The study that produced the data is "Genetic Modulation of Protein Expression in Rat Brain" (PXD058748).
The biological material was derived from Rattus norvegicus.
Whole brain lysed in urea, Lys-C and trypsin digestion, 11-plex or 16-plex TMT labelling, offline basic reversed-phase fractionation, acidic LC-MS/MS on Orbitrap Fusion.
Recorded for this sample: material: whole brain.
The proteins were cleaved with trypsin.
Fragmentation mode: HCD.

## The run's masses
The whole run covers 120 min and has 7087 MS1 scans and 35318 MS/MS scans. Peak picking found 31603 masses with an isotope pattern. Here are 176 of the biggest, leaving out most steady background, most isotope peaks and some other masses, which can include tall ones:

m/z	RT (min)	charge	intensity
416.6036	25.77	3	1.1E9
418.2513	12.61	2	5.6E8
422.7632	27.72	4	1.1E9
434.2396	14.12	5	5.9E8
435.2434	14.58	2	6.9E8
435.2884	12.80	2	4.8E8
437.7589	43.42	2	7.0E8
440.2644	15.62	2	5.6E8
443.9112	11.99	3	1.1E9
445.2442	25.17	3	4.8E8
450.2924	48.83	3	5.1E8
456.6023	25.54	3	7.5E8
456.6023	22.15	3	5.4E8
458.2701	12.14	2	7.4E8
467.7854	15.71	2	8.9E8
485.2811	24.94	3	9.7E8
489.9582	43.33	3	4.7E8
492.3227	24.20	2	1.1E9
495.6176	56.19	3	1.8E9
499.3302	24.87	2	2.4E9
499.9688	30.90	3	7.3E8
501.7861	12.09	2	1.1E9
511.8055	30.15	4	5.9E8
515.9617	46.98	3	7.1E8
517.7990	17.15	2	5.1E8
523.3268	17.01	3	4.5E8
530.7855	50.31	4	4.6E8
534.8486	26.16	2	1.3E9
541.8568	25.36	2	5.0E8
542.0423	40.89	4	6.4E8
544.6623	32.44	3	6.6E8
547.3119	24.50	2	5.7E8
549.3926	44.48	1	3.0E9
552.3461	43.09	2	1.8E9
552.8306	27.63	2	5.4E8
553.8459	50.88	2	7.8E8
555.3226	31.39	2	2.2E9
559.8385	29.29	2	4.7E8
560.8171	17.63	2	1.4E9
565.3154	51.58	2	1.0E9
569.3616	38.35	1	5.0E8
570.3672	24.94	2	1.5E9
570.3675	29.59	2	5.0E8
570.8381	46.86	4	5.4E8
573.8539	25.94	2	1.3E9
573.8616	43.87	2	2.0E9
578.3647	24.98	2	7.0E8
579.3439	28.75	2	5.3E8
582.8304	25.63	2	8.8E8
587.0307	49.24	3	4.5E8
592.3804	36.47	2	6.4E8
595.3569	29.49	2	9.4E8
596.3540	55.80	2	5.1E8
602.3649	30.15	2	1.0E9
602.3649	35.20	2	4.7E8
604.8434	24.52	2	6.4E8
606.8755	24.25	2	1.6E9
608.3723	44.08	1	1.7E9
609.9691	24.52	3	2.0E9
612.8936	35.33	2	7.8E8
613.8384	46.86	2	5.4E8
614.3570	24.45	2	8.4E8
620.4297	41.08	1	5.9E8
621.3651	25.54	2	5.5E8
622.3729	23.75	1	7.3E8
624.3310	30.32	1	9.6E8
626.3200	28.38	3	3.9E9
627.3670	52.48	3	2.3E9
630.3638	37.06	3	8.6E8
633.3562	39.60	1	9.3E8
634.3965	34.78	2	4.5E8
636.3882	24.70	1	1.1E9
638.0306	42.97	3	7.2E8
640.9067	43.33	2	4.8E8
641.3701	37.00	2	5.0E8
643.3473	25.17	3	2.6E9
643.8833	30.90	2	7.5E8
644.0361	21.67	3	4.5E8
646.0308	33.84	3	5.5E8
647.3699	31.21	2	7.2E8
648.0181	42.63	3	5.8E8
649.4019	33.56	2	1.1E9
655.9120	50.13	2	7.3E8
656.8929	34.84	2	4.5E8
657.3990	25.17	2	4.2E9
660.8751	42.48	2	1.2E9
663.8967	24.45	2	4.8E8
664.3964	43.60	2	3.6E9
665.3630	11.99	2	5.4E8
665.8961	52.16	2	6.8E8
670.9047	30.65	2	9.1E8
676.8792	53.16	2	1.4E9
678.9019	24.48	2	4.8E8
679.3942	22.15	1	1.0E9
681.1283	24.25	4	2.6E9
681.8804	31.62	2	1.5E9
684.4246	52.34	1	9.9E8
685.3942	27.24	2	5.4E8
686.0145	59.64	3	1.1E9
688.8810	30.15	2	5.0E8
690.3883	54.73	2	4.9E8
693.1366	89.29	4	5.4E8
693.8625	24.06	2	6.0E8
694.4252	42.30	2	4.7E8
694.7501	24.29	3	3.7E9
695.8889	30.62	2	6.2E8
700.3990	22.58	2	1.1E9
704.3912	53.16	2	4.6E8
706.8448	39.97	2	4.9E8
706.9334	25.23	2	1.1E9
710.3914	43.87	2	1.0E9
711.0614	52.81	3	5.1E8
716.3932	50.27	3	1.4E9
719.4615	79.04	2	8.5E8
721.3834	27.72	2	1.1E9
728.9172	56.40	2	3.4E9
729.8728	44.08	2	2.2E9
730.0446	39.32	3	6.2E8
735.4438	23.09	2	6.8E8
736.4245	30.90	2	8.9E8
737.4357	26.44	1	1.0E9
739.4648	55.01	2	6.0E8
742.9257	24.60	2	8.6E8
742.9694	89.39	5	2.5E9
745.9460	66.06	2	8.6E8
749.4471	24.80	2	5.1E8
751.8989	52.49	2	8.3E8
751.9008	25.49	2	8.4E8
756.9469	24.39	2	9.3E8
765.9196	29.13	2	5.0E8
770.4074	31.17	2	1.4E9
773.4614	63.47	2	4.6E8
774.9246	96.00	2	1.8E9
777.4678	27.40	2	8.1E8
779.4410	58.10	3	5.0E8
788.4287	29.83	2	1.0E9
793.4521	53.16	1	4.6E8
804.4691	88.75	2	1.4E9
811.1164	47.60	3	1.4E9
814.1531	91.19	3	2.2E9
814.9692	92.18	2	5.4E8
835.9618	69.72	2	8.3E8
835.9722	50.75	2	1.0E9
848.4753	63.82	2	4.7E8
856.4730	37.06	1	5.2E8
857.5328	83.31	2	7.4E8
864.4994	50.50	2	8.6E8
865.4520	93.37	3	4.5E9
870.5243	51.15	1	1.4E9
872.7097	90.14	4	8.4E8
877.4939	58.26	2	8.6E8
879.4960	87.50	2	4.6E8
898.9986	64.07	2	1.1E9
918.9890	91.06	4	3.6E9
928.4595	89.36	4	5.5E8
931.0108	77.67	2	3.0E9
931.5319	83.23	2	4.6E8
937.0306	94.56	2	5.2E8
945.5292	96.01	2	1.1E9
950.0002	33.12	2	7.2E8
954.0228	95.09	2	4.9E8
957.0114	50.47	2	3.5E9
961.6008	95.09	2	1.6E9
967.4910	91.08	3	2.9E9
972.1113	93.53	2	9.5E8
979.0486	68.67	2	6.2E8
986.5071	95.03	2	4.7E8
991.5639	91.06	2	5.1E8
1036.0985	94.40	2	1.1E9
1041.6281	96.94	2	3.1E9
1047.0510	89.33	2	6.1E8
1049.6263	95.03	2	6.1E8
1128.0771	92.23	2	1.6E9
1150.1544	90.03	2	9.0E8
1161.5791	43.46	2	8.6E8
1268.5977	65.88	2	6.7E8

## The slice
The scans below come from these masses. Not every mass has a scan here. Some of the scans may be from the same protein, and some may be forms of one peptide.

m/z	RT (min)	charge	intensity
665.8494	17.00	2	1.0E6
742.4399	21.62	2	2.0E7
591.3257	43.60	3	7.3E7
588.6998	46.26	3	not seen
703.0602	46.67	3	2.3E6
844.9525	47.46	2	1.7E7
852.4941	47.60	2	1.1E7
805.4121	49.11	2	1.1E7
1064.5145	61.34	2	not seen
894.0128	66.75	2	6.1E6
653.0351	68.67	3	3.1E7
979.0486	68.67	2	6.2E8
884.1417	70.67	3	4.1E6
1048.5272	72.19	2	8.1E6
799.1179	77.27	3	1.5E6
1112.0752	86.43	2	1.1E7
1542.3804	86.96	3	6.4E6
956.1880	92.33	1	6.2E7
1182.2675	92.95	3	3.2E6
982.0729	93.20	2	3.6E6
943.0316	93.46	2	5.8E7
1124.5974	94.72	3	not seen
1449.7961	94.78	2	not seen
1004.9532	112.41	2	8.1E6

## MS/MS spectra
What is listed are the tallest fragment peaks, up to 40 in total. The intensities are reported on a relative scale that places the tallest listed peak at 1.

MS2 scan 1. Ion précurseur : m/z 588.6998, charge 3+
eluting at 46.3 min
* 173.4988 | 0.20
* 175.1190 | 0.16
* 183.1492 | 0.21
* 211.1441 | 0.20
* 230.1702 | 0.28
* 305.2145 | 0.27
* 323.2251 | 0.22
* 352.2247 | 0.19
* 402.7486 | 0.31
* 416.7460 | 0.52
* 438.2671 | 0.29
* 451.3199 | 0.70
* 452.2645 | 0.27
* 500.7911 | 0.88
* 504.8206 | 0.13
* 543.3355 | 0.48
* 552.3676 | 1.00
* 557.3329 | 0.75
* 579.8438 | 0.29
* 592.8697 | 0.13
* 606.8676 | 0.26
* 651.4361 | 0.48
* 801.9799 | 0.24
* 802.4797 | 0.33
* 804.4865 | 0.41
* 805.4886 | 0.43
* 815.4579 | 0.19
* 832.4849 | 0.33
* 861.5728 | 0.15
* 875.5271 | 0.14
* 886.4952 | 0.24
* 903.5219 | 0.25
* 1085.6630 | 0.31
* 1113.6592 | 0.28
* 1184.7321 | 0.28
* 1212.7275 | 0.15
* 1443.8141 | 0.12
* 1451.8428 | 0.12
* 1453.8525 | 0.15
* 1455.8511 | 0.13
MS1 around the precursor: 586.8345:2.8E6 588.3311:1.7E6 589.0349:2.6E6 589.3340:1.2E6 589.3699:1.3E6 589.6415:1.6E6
Explained peaks:
| m/z | ion |
|---|---|
| 451.3199 | y1 +K(+304.21) |
| 552.3676 | y2 +T |
| 651.4361 | y3 +V |
| 861.5728 | y5 +PL |
| 352.2247 | b3++ +(+304.21)-RLE |
| 832.4849 | b4 +E |
| 416.7460 | b4++ |
| 903.5219 | b5 +A |
| 452.2645 | b5++ |
| 500.7911 | b6++ +P |
| 1113.6592 | b7 +L |
| 557.3329 | b7++ |
| 1212.7275 | b8 +V |
| 606.8676 | b8++ |
| 815.4579 | b4-NH3 |
| 886.4952 | b5-NH3 |
| 804.4865 | a4 |
| 875.5271 | a5 |
| 1085.6630 | a7 |
| 1184.7321 | a8 |
| 183.1492 | internal PL-CO |
| 211.1441 | internal PL |
| 305.2145 | intact tag |
Ranked matches:
* (+304.21)-RLEEAPLVTK(+304.21): 0.99

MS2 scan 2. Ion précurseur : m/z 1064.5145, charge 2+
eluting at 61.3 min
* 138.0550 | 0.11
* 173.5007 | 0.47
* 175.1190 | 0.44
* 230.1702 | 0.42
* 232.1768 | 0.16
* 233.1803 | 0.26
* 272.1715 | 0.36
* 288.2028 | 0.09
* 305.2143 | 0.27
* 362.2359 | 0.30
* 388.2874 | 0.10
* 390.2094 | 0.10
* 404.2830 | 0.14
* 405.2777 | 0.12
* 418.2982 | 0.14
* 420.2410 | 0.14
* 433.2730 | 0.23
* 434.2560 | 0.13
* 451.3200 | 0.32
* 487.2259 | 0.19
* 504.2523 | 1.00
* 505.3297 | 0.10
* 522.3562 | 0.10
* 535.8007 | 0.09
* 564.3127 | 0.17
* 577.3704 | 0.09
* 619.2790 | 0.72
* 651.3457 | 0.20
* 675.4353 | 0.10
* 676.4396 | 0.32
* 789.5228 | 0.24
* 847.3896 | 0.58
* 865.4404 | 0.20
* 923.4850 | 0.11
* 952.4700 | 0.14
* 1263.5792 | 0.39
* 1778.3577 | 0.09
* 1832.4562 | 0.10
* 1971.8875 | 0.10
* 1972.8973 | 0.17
Explained peaks:
| m/z | ion |
|---|---|
| 175.1190 | y1 +R |
| 390.2094 | y3 +QS |
| 504.2523 | y4 +N |
| 619.2790 | y5 +D |
| 847.3896 | y7 +LD |
| 1263.5792 | y11 |
| 362.2359 | b1 +(+304.21)-G |
| 433.2730 | b2 +A |
| 564.3127 | b3 +M |
| 651.3457 | b4 +S |
| 865.4404 | b6 +VD |
| 952.4700 | b7 +S |
| 487.2259 | y4-NH3 |
| 405.2777 | a2 |
| 305.2143 | intact tag |
Ranked matches:
* (+304.21)-GAMSVDSITDLDDNQSR: 0.99

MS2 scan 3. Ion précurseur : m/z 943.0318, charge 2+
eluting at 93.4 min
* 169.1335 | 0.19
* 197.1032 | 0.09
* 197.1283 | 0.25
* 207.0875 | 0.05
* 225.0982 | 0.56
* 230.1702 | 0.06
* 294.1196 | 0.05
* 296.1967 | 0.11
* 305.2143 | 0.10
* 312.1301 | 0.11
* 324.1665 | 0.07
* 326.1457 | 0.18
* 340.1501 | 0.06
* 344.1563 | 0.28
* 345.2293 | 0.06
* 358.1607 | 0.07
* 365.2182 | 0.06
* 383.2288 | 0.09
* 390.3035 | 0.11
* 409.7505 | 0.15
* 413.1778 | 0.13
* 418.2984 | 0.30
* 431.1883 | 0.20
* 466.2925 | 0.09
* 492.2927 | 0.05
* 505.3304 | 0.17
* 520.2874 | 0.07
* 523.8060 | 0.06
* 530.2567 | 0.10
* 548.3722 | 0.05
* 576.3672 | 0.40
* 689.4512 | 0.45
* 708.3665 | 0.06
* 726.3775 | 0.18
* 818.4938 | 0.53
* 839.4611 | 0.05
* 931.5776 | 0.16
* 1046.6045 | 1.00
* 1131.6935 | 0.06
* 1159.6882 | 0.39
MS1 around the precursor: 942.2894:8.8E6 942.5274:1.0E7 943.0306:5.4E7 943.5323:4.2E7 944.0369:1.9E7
Explained peaks:
| m/z | ion |
|---|---|
| 344.1563 | y3 +HST |
| 431.1883 | y4 +S |
| 530.2567 | y5 +V |
| 726.3775 | y7 +PV |
| 839.4611 | y8 +I |
| 418.2984 | b1 +(+304.21)-L |
| 505.3304 | b2 +S |
| 576.3672 | b3 +A |
| 689.4512 | b4 +I |
| 818.4938 | b5 +E |
| 931.5776 | b6 +I |
| 1046.6045 | b7 +D |
| 1159.6882 | b8 +I |
| 326.1457 | y3-H2O |
| 413.1778 | y4-H2O |
| 708.3665 | y7-H2O |
| 390.3035 | a1 |
| 548.3722 | a3 |
| 1131.6935 | a8 |
| 169.1335 | internal PV-CO |
| 197.1032 | internal SH-CO |
| 197.1283 | internal PV |
| 207.0875 | internal SH-H2O |
| 225.0982 | internal SH |
| 294.1196 | internal SHS-H2O |
| 296.1967 | internal PVV |
| 312.1301 | internal SHS |
| 324.1665 | internal VSH |
| 340.1501 | internal EID-H2O |
| 358.1607 | internal EID |
| 383.2288 | internal PVVS |
| 520.2874 | internal PVVSH |
| 305.2143 | intact tag |
Ranked matches:
* (+304.21)-LSAIEIDIPVVSHST: 0.99

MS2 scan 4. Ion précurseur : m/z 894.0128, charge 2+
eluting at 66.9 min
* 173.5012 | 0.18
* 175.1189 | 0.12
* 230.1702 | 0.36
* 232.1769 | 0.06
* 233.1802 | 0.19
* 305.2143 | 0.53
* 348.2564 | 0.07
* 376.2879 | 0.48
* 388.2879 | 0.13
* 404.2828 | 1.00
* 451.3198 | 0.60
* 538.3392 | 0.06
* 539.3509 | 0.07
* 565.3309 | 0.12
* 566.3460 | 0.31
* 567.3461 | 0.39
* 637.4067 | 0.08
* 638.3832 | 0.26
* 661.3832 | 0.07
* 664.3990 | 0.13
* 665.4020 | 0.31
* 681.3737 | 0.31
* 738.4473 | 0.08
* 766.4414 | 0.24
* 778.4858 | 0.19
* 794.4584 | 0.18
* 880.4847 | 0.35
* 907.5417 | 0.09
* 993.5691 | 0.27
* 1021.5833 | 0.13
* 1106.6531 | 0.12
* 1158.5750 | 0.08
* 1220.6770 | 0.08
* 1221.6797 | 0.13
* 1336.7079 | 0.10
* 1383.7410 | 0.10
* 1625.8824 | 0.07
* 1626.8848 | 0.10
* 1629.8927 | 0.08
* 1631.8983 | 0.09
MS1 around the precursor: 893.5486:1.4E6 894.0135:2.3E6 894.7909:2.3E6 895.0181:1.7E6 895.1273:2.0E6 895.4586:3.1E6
Explained peaks:
| m/z | ion |
|---|---|
| 451.3198 | y1 +K(+304.21) |
| 566.3460 | y2 +D |
| 681.3737 | y3 +D |
| 794.4584 | y4 +I |
| 907.5417 | y5 +L |
| 1021.5833 | y6 +N |
| 1220.6770 | y8 +AQ |
| 1383.7410 | y9 +Y |
| 404.2828 | b1 +(+304.21)-V |
| 567.3461 | b2 +Y |
| 638.3832 | b3 +A |
| 766.4414 | b4 +Q |
| 880.4847 | b5 +N |
| 993.5691 | b6 +L |
| 1106.6531 | b7 +I |
| 1221.6797 | b8 +D |
| 1336.7079 | b9 +D |
| 376.2879 | a1 |
| 539.3509 | a2 |
| 738.4473 | a4 |
| 305.2143 | intact tag |
Ranked matches:
* (+304.21)-VYAQNLIDDK(+304.21): 0.99

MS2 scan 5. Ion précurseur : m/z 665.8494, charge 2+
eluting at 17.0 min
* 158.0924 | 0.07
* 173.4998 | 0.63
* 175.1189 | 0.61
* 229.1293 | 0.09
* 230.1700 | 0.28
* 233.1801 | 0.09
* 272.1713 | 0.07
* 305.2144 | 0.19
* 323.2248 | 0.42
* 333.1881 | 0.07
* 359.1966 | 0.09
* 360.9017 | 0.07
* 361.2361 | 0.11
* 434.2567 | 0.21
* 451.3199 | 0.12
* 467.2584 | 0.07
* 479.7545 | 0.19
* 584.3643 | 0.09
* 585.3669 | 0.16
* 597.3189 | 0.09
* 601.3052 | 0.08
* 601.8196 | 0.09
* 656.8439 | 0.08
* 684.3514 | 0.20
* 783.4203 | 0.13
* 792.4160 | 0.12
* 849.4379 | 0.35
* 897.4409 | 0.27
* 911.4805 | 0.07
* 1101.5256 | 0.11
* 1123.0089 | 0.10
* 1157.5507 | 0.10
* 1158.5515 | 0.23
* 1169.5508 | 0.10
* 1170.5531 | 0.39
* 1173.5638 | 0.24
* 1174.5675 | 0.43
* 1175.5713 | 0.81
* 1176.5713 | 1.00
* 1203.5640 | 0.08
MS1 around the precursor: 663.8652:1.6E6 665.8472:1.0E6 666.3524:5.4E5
Explained peaks:
| m/z | ion |
|---|---|
| 175.1189 | y1 +R |
| 333.1881 | y3 +SA |
| 897.4409 | y8 |
| 434.2567 | b1 +(+304.21)-E |
| 597.3189 | b2 +Y |
| 684.3514 | b3 +S |
| 783.4203 | b4 +V |
| 911.4805 | b5 +Q |
| 158.0924 | y1-NH3 |
| 229.1293 | y2-NH3 |
| 656.8439 | parent-H2O++ |
| 305.2144 | intact tag |
Ranked matches:
* (+304.21)-EYSVQSSAR: 0.99

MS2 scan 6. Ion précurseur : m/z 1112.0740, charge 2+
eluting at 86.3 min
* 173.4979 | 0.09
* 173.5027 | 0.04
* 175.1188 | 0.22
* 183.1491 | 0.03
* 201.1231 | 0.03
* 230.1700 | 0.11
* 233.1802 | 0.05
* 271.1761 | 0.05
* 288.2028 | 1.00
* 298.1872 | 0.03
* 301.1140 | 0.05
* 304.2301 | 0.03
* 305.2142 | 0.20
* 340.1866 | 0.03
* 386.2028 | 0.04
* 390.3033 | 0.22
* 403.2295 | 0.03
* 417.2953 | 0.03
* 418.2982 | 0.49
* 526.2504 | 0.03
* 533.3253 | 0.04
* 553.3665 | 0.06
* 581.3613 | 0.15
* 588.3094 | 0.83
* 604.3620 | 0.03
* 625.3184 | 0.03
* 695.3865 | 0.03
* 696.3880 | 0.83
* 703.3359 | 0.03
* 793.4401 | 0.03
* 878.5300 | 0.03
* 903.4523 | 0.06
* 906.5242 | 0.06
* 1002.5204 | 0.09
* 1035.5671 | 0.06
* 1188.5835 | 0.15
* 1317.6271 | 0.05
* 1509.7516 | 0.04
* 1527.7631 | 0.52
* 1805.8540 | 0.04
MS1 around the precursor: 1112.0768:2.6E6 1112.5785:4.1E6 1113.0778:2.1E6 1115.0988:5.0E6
Explained peaks:
| m/z | ion |
|---|---|
| 175.1188 | y1 +R |
| 288.2028 | y2 +I |
| 403.2295 | y3 +D |
| 588.3094 | y5 +GQ |
| 703.3359 | y6 +D |
| 903.4523 | y8 +SI |
| 1002.5204 | y9 +V |
| 1188.5835 | y11 +GE |
| 1317.6271 | y12 +E |
| 1527.7631 | y14 +PI |
| 1805.8540 | y16 +YD |
| 418.2982 | b1 +(+304.21)-L |
| 581.3613 | b2 +Y |
| 696.3880 | b3 +D |
| 793.4401 | b4 +P |
| 906.5242 | b5 +I |
| 1035.5671 | b6 +E |
| 271.1761 | y2-NH3 |
| 386.2028 | y3-NH3 |
| 1509.7516 | y14-H2O |
| 390.3033 | a1 |
| 553.3665 | a2 |
| 878.5300 | a5 |
| 201.1231 | internal SI |
| 301.1140 | internal DGQ |
| 340.1866 | internal PIE |
| 526.2504 | internal PIEGE |
| 625.3184 | internal PIEGEV |
| 305.2142 | intact tag |
Ranked matches:
* (+304.21)-LYDPIEGEVSIDGQDIR: 0.99

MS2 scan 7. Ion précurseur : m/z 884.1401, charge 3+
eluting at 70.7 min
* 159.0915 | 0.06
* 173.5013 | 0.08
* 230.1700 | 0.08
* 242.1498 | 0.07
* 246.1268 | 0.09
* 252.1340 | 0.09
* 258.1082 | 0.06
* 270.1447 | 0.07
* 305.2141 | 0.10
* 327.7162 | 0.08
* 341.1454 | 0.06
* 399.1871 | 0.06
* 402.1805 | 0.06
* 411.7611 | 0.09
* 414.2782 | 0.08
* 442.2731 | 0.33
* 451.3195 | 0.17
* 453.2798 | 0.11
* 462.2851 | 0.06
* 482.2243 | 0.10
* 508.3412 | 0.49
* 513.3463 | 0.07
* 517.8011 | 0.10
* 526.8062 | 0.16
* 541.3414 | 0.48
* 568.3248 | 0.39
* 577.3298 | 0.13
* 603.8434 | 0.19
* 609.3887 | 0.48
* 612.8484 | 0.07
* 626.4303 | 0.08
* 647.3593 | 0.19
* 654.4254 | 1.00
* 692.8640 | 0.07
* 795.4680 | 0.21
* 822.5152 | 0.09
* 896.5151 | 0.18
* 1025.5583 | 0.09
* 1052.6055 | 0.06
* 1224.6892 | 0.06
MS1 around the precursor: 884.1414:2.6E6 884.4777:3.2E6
Explained peaks:
| m/z | ion |
|---|---|
| 451.3195 | y1 +K(+304.21) |
| 508.3412 | y2 +G |
| 609.3887 | y3 +T |
| 795.4680 | y4 +W |
| 896.5151 | y5 +T |
| 1025.5583 | y6 +E |
| 442.2731 | b1 +(+304.21)-H |
| 541.3414 | b2 +V |
| 654.4254 | b3 +L |
| 327.7162 | b3++ |
| 822.5152 | b5 +PA |
| 411.7611 | b5++ |
| 462.2851 | b6++ +T |
| 1052.6055 | b7 +E |
| 526.8062 | b7++ |
| 577.3298 | b8++ +T |
| 1224.6892 | b9 +A |
| 612.8484 | b9++ |
| 692.8640 | b10++ +C(+57.02) |
| 453.2798 | b6-H2O++ |
| 517.8011 | b7-H2O++ |
| 568.3248 | b8-H2O++ |
| 603.8434 | b9-H2O++ |
| 414.2782 | a1 |
| 513.3463 | a2 |
| 626.4303 | a3 |
| 242.1498 | internal LQ |
| 252.1340 | internal PAT-H2O |
| 258.1082 | internal QE |
| 270.1447 | internal PAT |
| 399.1871 | internal PATE |
| 402.1805 | internal C(+57.02)LQ |
| 159.0915 | imm. W |
| 305.2141 | intact tag |
Ranked matches:
* (+304.21)-HVLPATETAC(+57.02)LQETWTGK(+304.21): 0.99

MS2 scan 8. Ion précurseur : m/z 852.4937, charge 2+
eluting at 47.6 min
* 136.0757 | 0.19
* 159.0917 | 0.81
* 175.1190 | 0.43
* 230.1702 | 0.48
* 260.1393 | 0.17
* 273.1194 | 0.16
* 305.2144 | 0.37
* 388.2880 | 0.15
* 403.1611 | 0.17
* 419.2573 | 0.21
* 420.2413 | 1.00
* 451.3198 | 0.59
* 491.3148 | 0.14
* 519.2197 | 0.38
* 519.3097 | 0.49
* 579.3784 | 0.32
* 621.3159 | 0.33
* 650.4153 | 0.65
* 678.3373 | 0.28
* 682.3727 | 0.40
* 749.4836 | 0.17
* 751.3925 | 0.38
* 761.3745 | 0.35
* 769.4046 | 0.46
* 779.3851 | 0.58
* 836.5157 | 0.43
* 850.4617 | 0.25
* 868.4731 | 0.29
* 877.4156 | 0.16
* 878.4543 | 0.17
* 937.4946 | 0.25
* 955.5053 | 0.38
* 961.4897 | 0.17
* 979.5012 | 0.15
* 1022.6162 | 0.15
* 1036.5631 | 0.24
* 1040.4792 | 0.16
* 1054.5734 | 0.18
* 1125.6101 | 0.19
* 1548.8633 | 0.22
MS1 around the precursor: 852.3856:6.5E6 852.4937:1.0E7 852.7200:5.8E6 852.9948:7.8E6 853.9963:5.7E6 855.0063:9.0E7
Explained peaks:
| m/z | ion |
|---|---|
| 451.3198 | y1 +K(+304.21) |
| 579.3784 | y2 +Q |
| 650.4153 | y3 +A |
| 749.4836 | y4 +V |
| 836.5157 | y5 +S |
| 1022.6162 | y7 +SV |
| 420.2413 | b1 +(+304.21)-D |
| 519.3097 | b2 +V |
| 682.3727 | b3 +Y |
| 769.4046 | b4 +S |
| 868.4731 | b5 +V |
| 955.5053 | b6 +S |
| 1054.5734 | b7 +V |
| 1125.6101 | b8 +A |
| 751.3925 | b4-H2O |
| 850.4617 | b5-H2O |
| 937.4946 | b6-H2O |
| 1036.5631 | b7-H2O |
| 491.3148 | a2 |
| 136.0757 | imm. Y |
| 305.2144 | intact tag |
Ranked matches:
* (+304.21)-DVYSVSVAQK(+304.21): 0.99

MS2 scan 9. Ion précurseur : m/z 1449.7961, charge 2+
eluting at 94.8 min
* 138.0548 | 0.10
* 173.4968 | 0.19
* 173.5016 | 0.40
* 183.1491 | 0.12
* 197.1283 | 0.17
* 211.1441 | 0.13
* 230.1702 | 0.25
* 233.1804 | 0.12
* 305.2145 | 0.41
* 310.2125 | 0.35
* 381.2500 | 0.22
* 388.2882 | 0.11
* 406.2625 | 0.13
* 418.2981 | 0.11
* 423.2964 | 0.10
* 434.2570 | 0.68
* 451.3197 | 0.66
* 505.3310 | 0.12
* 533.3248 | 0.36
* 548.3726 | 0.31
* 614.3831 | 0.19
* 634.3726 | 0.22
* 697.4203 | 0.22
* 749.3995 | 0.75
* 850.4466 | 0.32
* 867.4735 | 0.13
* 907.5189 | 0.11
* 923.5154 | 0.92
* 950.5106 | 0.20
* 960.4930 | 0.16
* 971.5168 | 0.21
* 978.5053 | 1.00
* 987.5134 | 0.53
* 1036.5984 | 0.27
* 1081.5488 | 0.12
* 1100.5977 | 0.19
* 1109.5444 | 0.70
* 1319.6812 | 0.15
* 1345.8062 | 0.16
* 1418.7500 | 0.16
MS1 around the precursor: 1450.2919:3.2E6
Explained peaks:
| m/z | ion |
|---|---|
| 451.3197 | y1 +K(+304.21) |
| 614.3831 | y2 +Y |
| 987.5134 | y5 +PEM(+15.99) |
| 1100.5977 | y6 +L |
| 434.2570 | b1 +(+304.21)-E |
| 533.3248 | b2 +V |
| 634.3726 | b3 +T |
| 749.3995 | b4 +D |
| 850.4466 | b5 +T |
| 978.5053 | b6 +Q |
| 1109.5444 | b7 +M |
| 1319.6812 | b9 +PL |
| 1418.7500 | b10 +V |
| 697.4203 | y3-CH4SO |
| 923.5154 | y5-CH4SO |
| 1036.5984 | y6-CH4SO |
| 1345.8062 | y9-CH4SO |
| 960.4930 | b6-H2O |
| 406.2625 | a1 |
| 505.3310 | a2 |
| 950.5106 | a6 |
| 1081.5488 | a7 |
| 183.1491 | internal PL-CO |
| 197.1283 | internal PV |
| 211.1441 | internal PL |
| 310.2125 | internal PLV |
| 381.2500 | internal PLVA |
| 423.2964 | internal PVIL |
| 305.2145 | intact tag |
Ranked matches:
* (+304.21)-EVTDTQMPLVAPVILPEM(+15.99)YK(+304.21): 0.99

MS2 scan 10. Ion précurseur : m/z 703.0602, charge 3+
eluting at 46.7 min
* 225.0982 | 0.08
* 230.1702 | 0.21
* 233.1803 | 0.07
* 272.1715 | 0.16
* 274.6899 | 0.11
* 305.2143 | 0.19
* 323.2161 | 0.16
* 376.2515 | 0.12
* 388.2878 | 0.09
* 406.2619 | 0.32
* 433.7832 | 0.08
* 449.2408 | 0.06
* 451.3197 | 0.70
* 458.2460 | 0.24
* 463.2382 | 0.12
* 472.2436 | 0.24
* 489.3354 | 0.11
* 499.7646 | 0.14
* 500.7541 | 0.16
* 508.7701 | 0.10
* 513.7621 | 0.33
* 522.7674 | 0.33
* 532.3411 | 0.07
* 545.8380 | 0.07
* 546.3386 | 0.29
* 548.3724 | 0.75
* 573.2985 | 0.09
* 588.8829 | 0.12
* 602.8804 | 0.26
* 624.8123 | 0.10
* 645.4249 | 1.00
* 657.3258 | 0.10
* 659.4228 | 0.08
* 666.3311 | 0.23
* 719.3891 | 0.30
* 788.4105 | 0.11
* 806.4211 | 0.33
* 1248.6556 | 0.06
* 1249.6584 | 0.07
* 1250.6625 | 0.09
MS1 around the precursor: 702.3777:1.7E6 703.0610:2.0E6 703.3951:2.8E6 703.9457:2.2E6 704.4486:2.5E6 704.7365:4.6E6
Explained peaks:
| m/z | ion |
|---|---|
| 451.3197 | y1 +K(+304.21) |
| 548.3724 | y2 +P |
| 274.6899 | y2++ |
| 645.4249 | y3 +P |
| 323.2161 | y3++ |
| 406.2619 | b1 +(+304.21)-T |
| 719.3891 | b4 +PTD |
| 806.4211 | b5 +S |
| 472.2436 | b6++ +H |
| 522.7674 | b7++ +T |
| 624.8123 | b9++ +FG |
| 788.4105 | b5-H2O |
| 463.2382 | b6-H2O++ |
| 513.7621 | b7-H2O++ |
| 666.3311 | b10-H2O++ |
| 225.0982 | internal SH |
| 305.2143 | intact tag |
Ranked matches:
* (+304.21)-TPTDSHTFGTLPPK(+304.21): 0.99

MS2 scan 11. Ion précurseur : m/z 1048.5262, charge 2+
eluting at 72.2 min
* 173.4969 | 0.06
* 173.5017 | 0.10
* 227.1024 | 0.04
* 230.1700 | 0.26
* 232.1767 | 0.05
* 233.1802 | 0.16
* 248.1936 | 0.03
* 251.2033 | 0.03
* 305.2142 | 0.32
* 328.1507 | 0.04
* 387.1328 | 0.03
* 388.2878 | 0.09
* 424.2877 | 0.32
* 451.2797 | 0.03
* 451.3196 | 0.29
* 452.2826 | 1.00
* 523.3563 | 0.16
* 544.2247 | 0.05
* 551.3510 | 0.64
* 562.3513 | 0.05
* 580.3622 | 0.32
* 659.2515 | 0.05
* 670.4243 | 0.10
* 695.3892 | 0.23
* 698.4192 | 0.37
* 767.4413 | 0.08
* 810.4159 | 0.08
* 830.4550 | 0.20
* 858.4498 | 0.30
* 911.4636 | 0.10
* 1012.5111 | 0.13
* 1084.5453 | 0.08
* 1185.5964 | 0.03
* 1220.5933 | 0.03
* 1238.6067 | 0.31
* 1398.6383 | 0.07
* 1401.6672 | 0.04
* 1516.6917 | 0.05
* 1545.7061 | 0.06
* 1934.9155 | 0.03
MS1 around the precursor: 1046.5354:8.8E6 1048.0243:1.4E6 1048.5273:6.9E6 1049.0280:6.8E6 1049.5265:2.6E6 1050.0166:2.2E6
Explained peaks:
| m/z | ion |
|---|---|
| 451.3196 | y1 +K(+304.21) |
| 580.3622 | y2 +E |
| 695.3892 | y3 +D |
| 810.4159 | y4 +D |
| 911.4636 | y5 +T |
| 1012.5111 | y6 +T |
| 1238.6067 | y8 +PE |
| 1398.6383 | y9 +C(+57.02) |
| 1545.7061 | y10 +F |
| 452.2826 | b1 +(+304.21)-F |
| 551.3510 | b2 +V |
| 698.4192 | b3 +F |
| 858.4498 | b4 +C(+57.02) |
| 1084.5453 | b6 +PE |
| 1185.5964 | b7 +T |
| 1401.6672 | b9 +TD |
| 1516.6917 | b10 +D |
| 562.3513 | y2-H2O |
| 1220.5933 | y8-H2O |
| 424.2877 | a1 |
| 523.3563 | a2 |
| 670.4243 | a3 |
| 830.4550 | a4 |
| 227.1024 | internal PE |
| 328.1507 | internal PET |
| 387.1328 | internal C(+57.02)PE |
| 544.2247 | internal PETTD |
| 659.2515 | internal PETTDD |
| 305.2142 | intact tag |
Ranked matches:
* (+304.21)-FVFC(+57.02)PETTDDEK(+304.21): 0.99

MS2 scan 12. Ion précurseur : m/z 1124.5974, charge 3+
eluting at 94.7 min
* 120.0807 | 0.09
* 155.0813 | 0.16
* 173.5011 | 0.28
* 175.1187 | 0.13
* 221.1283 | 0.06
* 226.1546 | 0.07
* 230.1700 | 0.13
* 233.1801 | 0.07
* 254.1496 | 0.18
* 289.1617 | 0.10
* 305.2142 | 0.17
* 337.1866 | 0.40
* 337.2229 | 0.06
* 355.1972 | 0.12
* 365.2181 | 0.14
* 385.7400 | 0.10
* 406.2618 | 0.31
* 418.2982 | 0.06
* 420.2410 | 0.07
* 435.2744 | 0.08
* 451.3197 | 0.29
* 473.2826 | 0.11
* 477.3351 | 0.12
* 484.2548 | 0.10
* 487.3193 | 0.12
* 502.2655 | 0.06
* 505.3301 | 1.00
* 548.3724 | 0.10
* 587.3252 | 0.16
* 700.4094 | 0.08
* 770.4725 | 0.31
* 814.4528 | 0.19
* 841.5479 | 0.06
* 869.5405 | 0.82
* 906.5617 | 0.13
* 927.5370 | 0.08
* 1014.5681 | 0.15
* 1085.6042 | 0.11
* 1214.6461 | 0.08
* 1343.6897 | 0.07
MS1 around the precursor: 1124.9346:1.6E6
Explained peaks:
| m/z | ion |
|---|---|
| 175.1187 | y1 +R |
| 289.1617 | y2 +N |
| 473.2826 | y4 +AI |
| 587.3252 | y5 +N |
| 700.4094 | y6 +L |
| 814.4528 | y7 +N |
| 927.5370 | y8 +L |
| 1014.5681 | y9 +S |
| 1085.6042 | y10 +A |
| 1214.6461 | y11 +E |
| 1343.6897 | y12 +E |
| 406.2618 | b1 +(+304.21)-T |
| 505.3301 | b2 +V |
| 770.4725 | b5 +PPA |
| 869.5405 | b6 +V |
| 487.3193 | b2-H2O |
| 477.3351 | a2 |
| 841.5479 | a6 |
| 155.0813 | internal PG |
| 254.1496 | internal VPG |
| 355.1972 | internal PGVT |
| 365.2181 | internal VPPA |
| 502.2655 | internal PGVTF |
| 120.0807 | imm. F |
| 305.2142 | intact tag |
Ranked matches:
* (+304.21)-TVPPAVPGVTFLSGGQSEEEASLNLNAINR: 0.99

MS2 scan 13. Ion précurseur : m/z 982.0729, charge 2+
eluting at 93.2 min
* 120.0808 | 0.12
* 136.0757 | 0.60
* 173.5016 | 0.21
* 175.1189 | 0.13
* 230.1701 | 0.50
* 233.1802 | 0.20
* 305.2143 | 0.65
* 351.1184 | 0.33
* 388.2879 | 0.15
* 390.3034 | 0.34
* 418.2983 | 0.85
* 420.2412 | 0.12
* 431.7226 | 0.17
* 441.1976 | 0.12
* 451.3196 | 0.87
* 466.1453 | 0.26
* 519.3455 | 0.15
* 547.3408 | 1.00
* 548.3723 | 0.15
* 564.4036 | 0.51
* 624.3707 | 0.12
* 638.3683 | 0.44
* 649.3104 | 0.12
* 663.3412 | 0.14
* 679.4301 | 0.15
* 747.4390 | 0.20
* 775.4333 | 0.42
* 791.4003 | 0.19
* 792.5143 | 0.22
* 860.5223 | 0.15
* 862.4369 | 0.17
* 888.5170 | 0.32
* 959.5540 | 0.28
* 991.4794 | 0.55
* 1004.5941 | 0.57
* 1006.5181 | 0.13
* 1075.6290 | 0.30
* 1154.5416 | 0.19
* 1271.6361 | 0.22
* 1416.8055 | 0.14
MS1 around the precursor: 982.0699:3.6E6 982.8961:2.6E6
Explained peaks:
| m/z | ion |
|---|---|
| 451.3196 | y1 +K(+304.21) |
| 564.4036 | y2 +L |
| 679.4301 | y3 +D |
| 792.5143 | y4 +L |
| 1004.5941 | y6 +PD |
| 1075.6290 | y7 +A |
| 1416.8055 | y10 +PMI |
| 418.2983 | b1 +(+304.21)-L |
| 547.3408 | b2 +E |
| 775.4333 | b4 +PM |
| 888.5170 | b5 +I |
| 959.5540 | b6 +A |
| 390.3034 | a1 |
| 519.3455 | a2 |
| 747.4390 | a4 |
| 860.5223 | a5 |
| 441.1976 | internal PDLD |
| 305.2143 | intact tag |
Ranked matches:
* (+304.21)-LEPMIAPDLDLK(+304.21): 0.99

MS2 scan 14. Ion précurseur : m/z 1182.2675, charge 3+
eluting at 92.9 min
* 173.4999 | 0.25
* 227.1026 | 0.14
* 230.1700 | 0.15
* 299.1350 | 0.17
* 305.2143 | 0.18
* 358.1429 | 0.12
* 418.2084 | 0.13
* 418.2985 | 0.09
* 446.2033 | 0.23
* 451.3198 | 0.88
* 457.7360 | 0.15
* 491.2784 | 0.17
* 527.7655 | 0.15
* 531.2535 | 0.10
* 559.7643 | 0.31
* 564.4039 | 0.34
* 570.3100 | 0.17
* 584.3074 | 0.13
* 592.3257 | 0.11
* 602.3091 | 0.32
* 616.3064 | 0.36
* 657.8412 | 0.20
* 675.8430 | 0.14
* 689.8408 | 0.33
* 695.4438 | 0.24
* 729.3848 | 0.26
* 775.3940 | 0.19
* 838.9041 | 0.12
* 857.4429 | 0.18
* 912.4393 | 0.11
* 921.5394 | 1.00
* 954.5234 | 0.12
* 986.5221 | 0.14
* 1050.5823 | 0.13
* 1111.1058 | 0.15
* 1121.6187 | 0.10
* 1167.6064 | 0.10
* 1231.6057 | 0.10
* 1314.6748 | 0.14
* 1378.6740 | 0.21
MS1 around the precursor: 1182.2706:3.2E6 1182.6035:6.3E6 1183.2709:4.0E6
Explained peaks:
| m/z | ion |
|---|---|
| 451.3198 | y1 +K(+304.21) |
| 564.4039 | y2 +I |
| 695.4438 | y3 +M |
| 921.5394 | y5 +PE |
| 1050.5823 | y6 +E |
| 1121.6187 | y7 +A |
| 491.2784 | b2 +(+304.21)-GE |
| 592.3257 | b3 +T |
| 729.3848 | b4 +H |
| 857.4429 | b5 +Q |
| 457.7360 | b6++ +G |
| 531.2535 | b7++ +M(+15.99) |
| 559.7643 | b8++ +G |
| 1231.6057 | b9 +L |
| 616.3064 | b9++ |
| 1378.6740 | b10 +F |
| 689.8408 | b10++ |
| 838.9041 | b13++ +PSN |
| 912.4393 | b14++ +F |
| 1167.6064 | b9-CH4SO |
| 1314.6748 | b10-CH4SO |
| 227.1026 | internal EP |
| 299.1350 | internal PSN |
| 358.1429 | internal PEM |
| 446.2033 | internal FPSN |
| 305.2143 | intact tag |
Ranked matches:
* (+304.21)-GETHQGM(+15.99)GLFPSNFVTADLTAEPEMIK(+304.21): 0.99

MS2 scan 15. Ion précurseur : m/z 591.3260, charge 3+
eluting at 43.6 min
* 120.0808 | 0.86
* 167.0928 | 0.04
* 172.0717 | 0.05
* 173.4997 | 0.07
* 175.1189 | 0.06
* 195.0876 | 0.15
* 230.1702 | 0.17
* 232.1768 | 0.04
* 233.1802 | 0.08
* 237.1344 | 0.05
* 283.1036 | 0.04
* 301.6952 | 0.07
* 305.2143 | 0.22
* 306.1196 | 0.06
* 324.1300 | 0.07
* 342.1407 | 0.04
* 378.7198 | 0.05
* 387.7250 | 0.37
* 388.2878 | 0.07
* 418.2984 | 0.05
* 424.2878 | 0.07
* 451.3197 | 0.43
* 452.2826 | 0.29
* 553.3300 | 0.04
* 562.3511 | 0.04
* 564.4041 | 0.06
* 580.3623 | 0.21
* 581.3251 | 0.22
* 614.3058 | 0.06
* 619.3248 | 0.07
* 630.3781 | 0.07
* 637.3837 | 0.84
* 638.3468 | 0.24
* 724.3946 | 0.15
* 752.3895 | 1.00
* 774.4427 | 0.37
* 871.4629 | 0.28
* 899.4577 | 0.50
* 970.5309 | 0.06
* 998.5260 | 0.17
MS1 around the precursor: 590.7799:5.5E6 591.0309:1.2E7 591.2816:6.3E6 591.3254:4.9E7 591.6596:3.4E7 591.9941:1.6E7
Explained peaks:
| m/z | ion |
|---|---|
| 451.3197 | y1 +K(+304.21) |
| 580.3623 | y2 +E |
| 637.3837 | y3 +G |
| 774.4427 | y4 +H |
| 387.7250 | y4++ |
| 452.2826 | b1 +(+304.21)-F |
| 581.3251 | b2 +E |
| 638.3468 | b3 +G |
| 752.3895 | b4 +N |
| 899.4577 | b5 +F |
| 998.5260 | b6 +V |
| 562.3511 | y2-H2O |
| 378.7198 | y4-H2O++ |
| 424.2878 | a1 |
| 553.3300 | a2 |
| 724.3946 | a4 |
| 871.4629 | a5 |
| 970.5309 | a6 |
| 167.0928 | internal HG-CO |
| 172.0717 | internal GN |
| 195.0876 | internal HG |
| 237.1344 | internal VH |
| 306.1196 | internal HGE-H2O |
| 324.1300 | internal HGE |
| 120.0808 | imm. F |
| 305.2143 | intact tag |
Ranked matches:
* (+304.21)-FEGNFVHGEK(+304.21): 0.99

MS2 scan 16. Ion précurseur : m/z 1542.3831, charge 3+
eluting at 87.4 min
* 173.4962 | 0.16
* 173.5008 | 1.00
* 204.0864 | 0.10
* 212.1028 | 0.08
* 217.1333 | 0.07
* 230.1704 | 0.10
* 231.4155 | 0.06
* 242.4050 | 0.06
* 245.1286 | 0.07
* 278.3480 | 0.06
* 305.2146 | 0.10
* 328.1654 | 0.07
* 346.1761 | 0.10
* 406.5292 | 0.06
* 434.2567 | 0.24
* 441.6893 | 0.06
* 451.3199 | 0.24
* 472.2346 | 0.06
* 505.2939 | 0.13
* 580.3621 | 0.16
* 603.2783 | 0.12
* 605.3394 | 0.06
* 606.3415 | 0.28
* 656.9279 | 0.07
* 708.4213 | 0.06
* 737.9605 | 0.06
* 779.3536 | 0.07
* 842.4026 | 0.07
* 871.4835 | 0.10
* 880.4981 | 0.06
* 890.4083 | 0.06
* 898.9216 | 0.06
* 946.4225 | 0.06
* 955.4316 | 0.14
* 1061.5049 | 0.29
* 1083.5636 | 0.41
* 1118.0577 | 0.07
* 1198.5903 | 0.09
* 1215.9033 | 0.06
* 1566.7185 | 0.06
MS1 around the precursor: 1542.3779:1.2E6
Explained peaks:
| m/z | ion |
|---|---|
| 451.3199 | y1 +K(+304.21) |
| 580.3621 | y2 +E |
| 708.4213 | y3 +Q |
| 871.4835 | y4 +Y |
| 1083.5636 | y6 +PD |
| 1198.5903 | y7 +D |
| 434.2567 | b1 +(+304.21)-E |
| 505.2939 | b2 +A |
| 606.3415 | b3 +T |
| 1061.5049 | b7 |
| 328.1654 | internal PTF-H2O |
| 346.1761 | internal PTF |
| 603.2783 | internal PFTAAD |
| 305.2146 | intact tag |
Ranked matches:
* (+304.21)-EATPENDPNYFM(+15.99)NEPTFYTSDGVPFTAADPDYQEK(+304.21): 0.90

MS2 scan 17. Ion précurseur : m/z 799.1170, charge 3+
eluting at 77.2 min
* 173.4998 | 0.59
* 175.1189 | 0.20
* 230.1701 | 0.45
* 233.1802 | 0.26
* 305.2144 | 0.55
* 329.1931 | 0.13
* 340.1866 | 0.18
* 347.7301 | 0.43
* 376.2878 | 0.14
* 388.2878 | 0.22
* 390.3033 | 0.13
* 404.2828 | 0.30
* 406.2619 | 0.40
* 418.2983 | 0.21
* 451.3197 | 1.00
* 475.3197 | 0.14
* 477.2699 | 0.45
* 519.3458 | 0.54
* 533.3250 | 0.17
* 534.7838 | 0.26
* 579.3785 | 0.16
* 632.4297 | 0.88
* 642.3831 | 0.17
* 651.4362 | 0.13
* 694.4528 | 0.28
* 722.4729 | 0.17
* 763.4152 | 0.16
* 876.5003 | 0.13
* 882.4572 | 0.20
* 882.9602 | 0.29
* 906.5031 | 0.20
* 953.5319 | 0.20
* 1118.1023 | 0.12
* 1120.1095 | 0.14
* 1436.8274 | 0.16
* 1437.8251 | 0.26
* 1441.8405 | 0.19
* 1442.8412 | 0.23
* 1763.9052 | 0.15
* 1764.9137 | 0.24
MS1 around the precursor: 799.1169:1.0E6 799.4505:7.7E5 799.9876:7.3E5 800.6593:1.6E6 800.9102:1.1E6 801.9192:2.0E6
Explained peaks:
| m/z | ion |
|---|---|
| 451.3197 | y1 +K(+304.21) |
| 694.4528 | y3 +SR |
| 347.7301 | y3++ |
| 953.5319 | y6 +GSD |
| 477.2699 | y6++ |
| 534.7838 | y7++ +D |
| 1763.9052 | y13 |
| 882.4572 | y13++ |
| 406.2619 | b1 +(+304.21)-T |
| 519.3458 | b2 +L |
| 632.4297 | b3 +L |
| 340.1866 | internal PLE |
| 305.2144 | intact tag |
| 882.9602 | y13++ isotope |
| 1764.9137 | y13 isotope |
Ranked matches:
* (+304.21)-TLLPLELQDDGSDSRK(+304.21): 0.90

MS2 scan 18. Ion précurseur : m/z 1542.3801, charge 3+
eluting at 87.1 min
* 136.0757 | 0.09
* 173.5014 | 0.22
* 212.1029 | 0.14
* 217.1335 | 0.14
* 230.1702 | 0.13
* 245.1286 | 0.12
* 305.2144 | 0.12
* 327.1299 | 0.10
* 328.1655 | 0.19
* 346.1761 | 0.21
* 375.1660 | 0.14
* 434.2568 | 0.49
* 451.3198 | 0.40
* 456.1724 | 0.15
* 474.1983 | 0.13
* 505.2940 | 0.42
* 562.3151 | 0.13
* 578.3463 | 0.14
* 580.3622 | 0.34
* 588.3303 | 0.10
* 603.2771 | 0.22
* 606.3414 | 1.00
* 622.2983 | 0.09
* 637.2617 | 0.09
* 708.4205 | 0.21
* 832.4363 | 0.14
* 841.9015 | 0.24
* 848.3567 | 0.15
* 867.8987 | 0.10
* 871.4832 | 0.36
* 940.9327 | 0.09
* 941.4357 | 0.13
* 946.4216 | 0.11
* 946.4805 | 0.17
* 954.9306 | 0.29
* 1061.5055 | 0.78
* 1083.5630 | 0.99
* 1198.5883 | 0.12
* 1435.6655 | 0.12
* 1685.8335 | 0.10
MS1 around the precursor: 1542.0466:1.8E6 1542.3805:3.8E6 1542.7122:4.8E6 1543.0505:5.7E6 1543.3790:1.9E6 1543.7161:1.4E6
Same precursor as scan 16 and at about the same time. The peaks in common include that scan's b3, b7, y1, y2, y3, y4, y6 and y7.
Explained peaks:
| m/z | ion |
|---|---|
| 451.3198 | y1 +K(+304.21) |
| 580.3622 | y2 +E |
| 708.4205 | y3 +Q |
| 871.4832 | y4 +Y |
| 1083.5630 | y6 +PD |
| 1198.5883 | y7 +D |
| 1685.8335 | y12 |
| 434.2568 | b1 +(+304.21)-E |
| 505.2940 | b2 +A |
| 606.3414 | b3 +T |
| 832.4363 | b5 +PE |
| 946.4805 | b6 +N |
| 1061.5055 | b7 +D |
| 1435.6655 | b10 +PNY |
| 588.3303 | b3-H2O |
| 578.3463 | a3 |
| 212.1029 | internal PN |
| 217.1335 | internal PF-CO |
| 245.1286 | internal PF |
| 327.1299 | internal NDP |
| 328.1655 | internal PTF-H2O |
| 346.1761 | internal PTF |
| 375.1660 | internal PNY |
| 456.1724 | internal PEND |
| 603.2771 | internal PFTAAD |
| 136.0757 | imm. Y |
| 305.2144 | intact tag |
Ranked matches:
* (+304.21)-EATPENDPNYFM(+15.99)NEPTFYTSDGVPFTAADPDYQEK(+304.21): 0.90

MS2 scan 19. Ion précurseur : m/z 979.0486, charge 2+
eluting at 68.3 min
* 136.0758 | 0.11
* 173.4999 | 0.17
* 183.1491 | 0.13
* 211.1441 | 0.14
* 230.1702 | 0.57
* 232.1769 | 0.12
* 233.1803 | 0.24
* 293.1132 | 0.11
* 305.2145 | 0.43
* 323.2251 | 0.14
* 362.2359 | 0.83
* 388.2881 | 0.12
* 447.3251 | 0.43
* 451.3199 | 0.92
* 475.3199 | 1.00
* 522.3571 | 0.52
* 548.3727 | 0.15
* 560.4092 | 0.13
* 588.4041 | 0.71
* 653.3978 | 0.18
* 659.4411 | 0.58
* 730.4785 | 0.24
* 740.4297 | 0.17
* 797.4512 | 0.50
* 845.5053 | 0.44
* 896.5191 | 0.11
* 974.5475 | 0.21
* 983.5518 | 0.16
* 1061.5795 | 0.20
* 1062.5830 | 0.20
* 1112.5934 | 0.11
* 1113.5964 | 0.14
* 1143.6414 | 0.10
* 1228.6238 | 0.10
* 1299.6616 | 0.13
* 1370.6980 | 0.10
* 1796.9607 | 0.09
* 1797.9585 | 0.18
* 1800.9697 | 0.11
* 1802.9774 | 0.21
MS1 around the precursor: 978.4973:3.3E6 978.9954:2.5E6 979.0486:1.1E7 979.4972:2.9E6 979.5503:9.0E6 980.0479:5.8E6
Explained peaks:
| m/z | ion |
|---|---|
| 451.3199 | y1 +K(+304.21) |
| 522.3571 | y2 +A |
| 653.3978 | y3 +M |
| 740.4297 | y4 +S |
| 797.4512 | y5 +G |
| 896.5191 | y6 +V |
| 983.5518 | y7 +S |
| 1112.5934 | y8 +E |
| 362.2359 | b1 +(+304.21)-G |
| 475.3199 | b2 +I |
| 588.4041 | b3 +L |
| 659.4411 | b4 +A |
| 730.4785 | b5 +A |
| 845.5053 | b6 +D |
| 974.5475 | b7 +E |
| 1061.5795 | b8 +S |
| 447.3251 | a2 |
| 560.4092 | a3 |
| 305.2145 | intact tag |
| 1062.5830 | b8 isotope |
| 1113.5964 | y8 isotope |
Ranked matches:
* (+304.21)-GILAADESVGSMAK(+304.21): 0.99

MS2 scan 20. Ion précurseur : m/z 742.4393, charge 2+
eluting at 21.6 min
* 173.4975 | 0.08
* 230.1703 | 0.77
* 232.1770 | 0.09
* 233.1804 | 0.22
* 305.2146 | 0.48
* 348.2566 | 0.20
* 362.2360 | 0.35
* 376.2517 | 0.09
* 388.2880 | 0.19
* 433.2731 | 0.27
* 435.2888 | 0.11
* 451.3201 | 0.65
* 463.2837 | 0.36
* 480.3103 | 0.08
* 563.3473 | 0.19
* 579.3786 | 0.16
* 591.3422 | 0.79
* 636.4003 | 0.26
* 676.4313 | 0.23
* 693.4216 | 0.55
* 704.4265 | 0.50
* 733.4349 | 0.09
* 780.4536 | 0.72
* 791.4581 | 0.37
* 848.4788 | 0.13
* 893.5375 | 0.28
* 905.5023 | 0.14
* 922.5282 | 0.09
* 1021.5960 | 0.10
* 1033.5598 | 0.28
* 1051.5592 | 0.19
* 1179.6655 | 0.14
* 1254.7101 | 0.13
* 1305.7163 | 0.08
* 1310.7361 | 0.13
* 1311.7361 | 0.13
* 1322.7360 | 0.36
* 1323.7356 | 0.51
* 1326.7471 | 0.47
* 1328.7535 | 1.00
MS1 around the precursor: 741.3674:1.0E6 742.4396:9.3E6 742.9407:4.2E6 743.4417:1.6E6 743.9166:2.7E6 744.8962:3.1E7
Explained peaks:
| m/z | ion |
|---|---|
| 451.3201 | y1 +K(+304.21) |
| 579.3786 | y2 +Q |
| 636.4003 | y3 +G |
| 693.4216 | y4 +G |
| 780.4536 | y5 +S |
| 893.5375 | y6 +L |
| 1021.5960 | y7 +Q |
| 362.2360 | b1 +(+304.21)-G |
| 463.2837 | b2 +T |
| 591.3422 | b3 +Q |
| 704.4265 | b4 +L |
| 791.4581 | b5 +S |
| 848.4788 | b6 +G |
| 905.5023 | b7 +G |
| 1033.5598 | b8 +Q |
| 435.2888 | a2 |
| 563.3473 | a3 |
| 676.4313 | a4 |
| 733.4349 | parent-H2O++ |
| 305.2146 | intact tag |
Ranked matches:
* (+304.21)-GTQLSGGQK(+304.21): 0.99

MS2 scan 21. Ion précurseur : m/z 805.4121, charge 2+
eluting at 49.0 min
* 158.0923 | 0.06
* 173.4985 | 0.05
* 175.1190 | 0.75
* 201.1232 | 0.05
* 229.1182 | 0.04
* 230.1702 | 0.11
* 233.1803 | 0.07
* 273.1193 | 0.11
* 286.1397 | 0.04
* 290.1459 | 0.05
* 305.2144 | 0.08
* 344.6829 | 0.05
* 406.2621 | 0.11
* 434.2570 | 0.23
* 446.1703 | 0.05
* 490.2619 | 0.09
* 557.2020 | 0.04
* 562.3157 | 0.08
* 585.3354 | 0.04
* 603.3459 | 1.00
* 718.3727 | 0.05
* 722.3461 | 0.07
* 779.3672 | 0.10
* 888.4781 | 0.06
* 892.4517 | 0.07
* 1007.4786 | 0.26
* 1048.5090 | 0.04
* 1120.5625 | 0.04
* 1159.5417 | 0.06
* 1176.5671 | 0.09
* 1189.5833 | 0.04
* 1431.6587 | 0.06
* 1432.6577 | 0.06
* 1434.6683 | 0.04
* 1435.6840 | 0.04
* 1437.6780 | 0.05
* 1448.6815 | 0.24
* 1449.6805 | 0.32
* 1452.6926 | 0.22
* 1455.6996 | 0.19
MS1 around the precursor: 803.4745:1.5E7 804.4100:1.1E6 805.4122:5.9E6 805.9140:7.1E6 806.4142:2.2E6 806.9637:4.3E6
Explained peaks:
| m/z | ion |
|---|---|
| 175.1190 | y1 +R |
| 290.1459 | y2 +D |
| 490.2619 | y4 +SI |
| 603.3459 | y5 +L |
| 718.3727 | y6 +D |
| 888.4781 | y8 +GL |
| 1048.5090 | y9 +C(+57.02) |
| 1176.5671 | y10 +Q |
| 434.2570 | b1 +(+304.21)-E |
| 562.3157 | b2 +Q |
| 722.3461 | b3 +C(+57.02) |
| 779.3672 | b4 +G |
| 892.4517 | b5 +L |
| 1007.4786 | b6 +D |
| 1120.5625 | b7 +L |
| 158.0923 | y1-NH3 |
| 273.1193 | y2-NH3 |
| 585.3354 | y5-H2O |
| 1159.5417 | y10-NH3 |
| 1189.5833 | b8-H2O |
| 406.2621 | a1 |
| 201.1232 | internal LS |
| 229.1182 | internal LD |
| 286.1397 | internal GLD |
| 446.1703 | internal C(+57.02)GLD |
| 305.2144 | intact tag |
Ranked matches:
* (+304.21)-EQC(+57.02)GLDLSIDR: 0.99

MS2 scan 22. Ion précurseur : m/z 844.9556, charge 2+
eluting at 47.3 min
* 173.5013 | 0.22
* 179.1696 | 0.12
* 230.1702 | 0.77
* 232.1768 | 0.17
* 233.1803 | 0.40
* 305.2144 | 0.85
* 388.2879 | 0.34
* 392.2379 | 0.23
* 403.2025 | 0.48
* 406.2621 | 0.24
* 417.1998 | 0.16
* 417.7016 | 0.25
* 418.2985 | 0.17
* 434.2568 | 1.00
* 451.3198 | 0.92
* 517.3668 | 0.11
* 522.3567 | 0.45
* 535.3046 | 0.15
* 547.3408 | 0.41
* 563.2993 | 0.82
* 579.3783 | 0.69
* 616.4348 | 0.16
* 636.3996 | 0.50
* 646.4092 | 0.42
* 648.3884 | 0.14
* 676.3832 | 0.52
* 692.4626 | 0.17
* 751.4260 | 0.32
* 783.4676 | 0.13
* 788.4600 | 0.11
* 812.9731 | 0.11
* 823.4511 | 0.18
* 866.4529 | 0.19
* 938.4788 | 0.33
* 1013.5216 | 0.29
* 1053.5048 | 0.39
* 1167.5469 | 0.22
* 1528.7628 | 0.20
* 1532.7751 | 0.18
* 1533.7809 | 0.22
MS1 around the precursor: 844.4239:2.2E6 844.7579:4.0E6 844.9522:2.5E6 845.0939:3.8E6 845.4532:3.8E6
Explained peaks:
| m/z | ion |
|---|---|
| 451.3198 | y1 +K(+304.21) |
| 522.3567 | y2 +A |
| 636.3996 | y3 +N |
| 751.4260 | y4 +D |
| 866.4529 | y5 +D |
| 1013.5216 | y6 +F |
| 434.2568 | b1 +(+304.21)-E |
| 563.2993 | b2 +E |
| 676.3832 | b3 +I |
| 823.4511 | b4 +F |
| 938.4788 | b5 +D |
| 1053.5048 | b6 +D |
| 1167.5469 | b7 +N |
| 406.2621 | a1 |
| 535.3046 | a2 |
| 648.3884 | a3 |
| 305.2144 | intact tag |
Ranked matches:
* (+304.21)-EEIFDDNAK(+304.21): 0.99

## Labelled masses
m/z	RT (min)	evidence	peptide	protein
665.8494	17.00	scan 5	(+304.21)-EYSVQSSAR	Arhgap6
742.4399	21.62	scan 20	(+304.21)-GTQLSGGQK(+304.21)	Abcb1 (or a close relative)
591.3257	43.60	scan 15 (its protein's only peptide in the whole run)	(+304.21)-FEGNFVHGEK(+304.21)	Setd7 (rests on one peptide)
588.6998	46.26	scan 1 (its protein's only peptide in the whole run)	(+304.21)-RLEEAPLVTK(+304.21)	Aspscr1 (rests on one peptide)
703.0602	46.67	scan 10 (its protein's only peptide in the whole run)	(+304.21)-TPTDSHTFGTLPPK(+304.21)	Ppfibp1 (rests on one peptide)
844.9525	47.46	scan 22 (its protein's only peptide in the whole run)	(+304.21)-EEIFDDNAK(+304.21)	Dvl1 (rests on one peptide)
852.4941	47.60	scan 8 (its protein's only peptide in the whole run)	(+304.21)-DVYSVSVAQK(+304.21)	Dpcd (rests on one peptide)
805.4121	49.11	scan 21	(+304.21)-EQC(+57.02)GLDLSIDR	Usp47
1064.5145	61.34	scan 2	(+304.21)-GAMSVDSITDLDDNQSR	Arhgap6
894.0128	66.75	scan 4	(+304.21)-VYAQNLIDDK(+304.21)	Shank3
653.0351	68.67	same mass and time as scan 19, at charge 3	(+304.21)-GILAADESVGSMAK(+304.21)	Aldoc
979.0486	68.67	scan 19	(+304.21)-GILAADESVGSMAK(+304.21)	Aldoc
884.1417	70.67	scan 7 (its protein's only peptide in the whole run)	(+304.21)-HVLPATETAC(+57.02)LQETWTGK(+304.21)	Cnpy4 (rests on one peptide)
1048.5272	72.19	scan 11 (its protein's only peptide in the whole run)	(+304.21)-FVFC(+57.02)PETTDDEK(+304.21)	Rabgef1 (rests on one peptide)
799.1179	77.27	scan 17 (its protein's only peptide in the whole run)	(+304.21)-TLLPLELQDDGSDSRK(+304.21)	Vps72 (rests on one peptide)
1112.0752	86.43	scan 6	(+304.21)-LYDPIEGEVSIDGQDIR	Abcb1
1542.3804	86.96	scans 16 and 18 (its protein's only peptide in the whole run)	(+304.21)-EATPENDPNYFM(+15.99)NEPTFYTSDGVPFTAADPDYQEK(+304.21)	Paip1 (rests on one peptide)
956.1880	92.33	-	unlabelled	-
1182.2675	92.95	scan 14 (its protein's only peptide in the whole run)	(+304.21)-GETHQGM(+15.99)GLFPSNFVTADLTAEPEMIK(+304.21)	Stam (rests on one peptide)
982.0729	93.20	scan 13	(+304.21)-LEPMIAPDLDLK(+304.21)	Sec23ip
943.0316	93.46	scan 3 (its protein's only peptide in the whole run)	(+304.21)-LSAIEIDIPVVSHST	Cldn12 (rests on one peptide)
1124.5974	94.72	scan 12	(+304.21)-TVPPAVPGVTFLSGGQSEEEASLNLNAINR	Aldoc
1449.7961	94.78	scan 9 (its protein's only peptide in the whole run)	(+304.21)-EVTDTQMPLVAPVILPEM(+15.99)YK(+304.21)	Ipo9 (rests on one peptide)
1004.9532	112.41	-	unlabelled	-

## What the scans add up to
- Scans 2 and 5: 2 peptides of Rho GTPase activating protein 6 (Arhgap6, A0A8I6AAE4). These scans cover residues 359-375 and 571-579 of its 985 residues.
- Scans 6 and 20: 2 peptides of ATP-dependent translocase ABCB1 (Abcb1, P43245). These scans cover residues 442-458 and 1172-1180 of its 1277 residues. 1 of the peptides could also come from a close relative.
- Scans 12 and 19: 2 peptides of Fructose-bisphosphate aldolase C (Aldoc, P09117). These scans cover residues 29-42 and 260-289 of its 363 residues.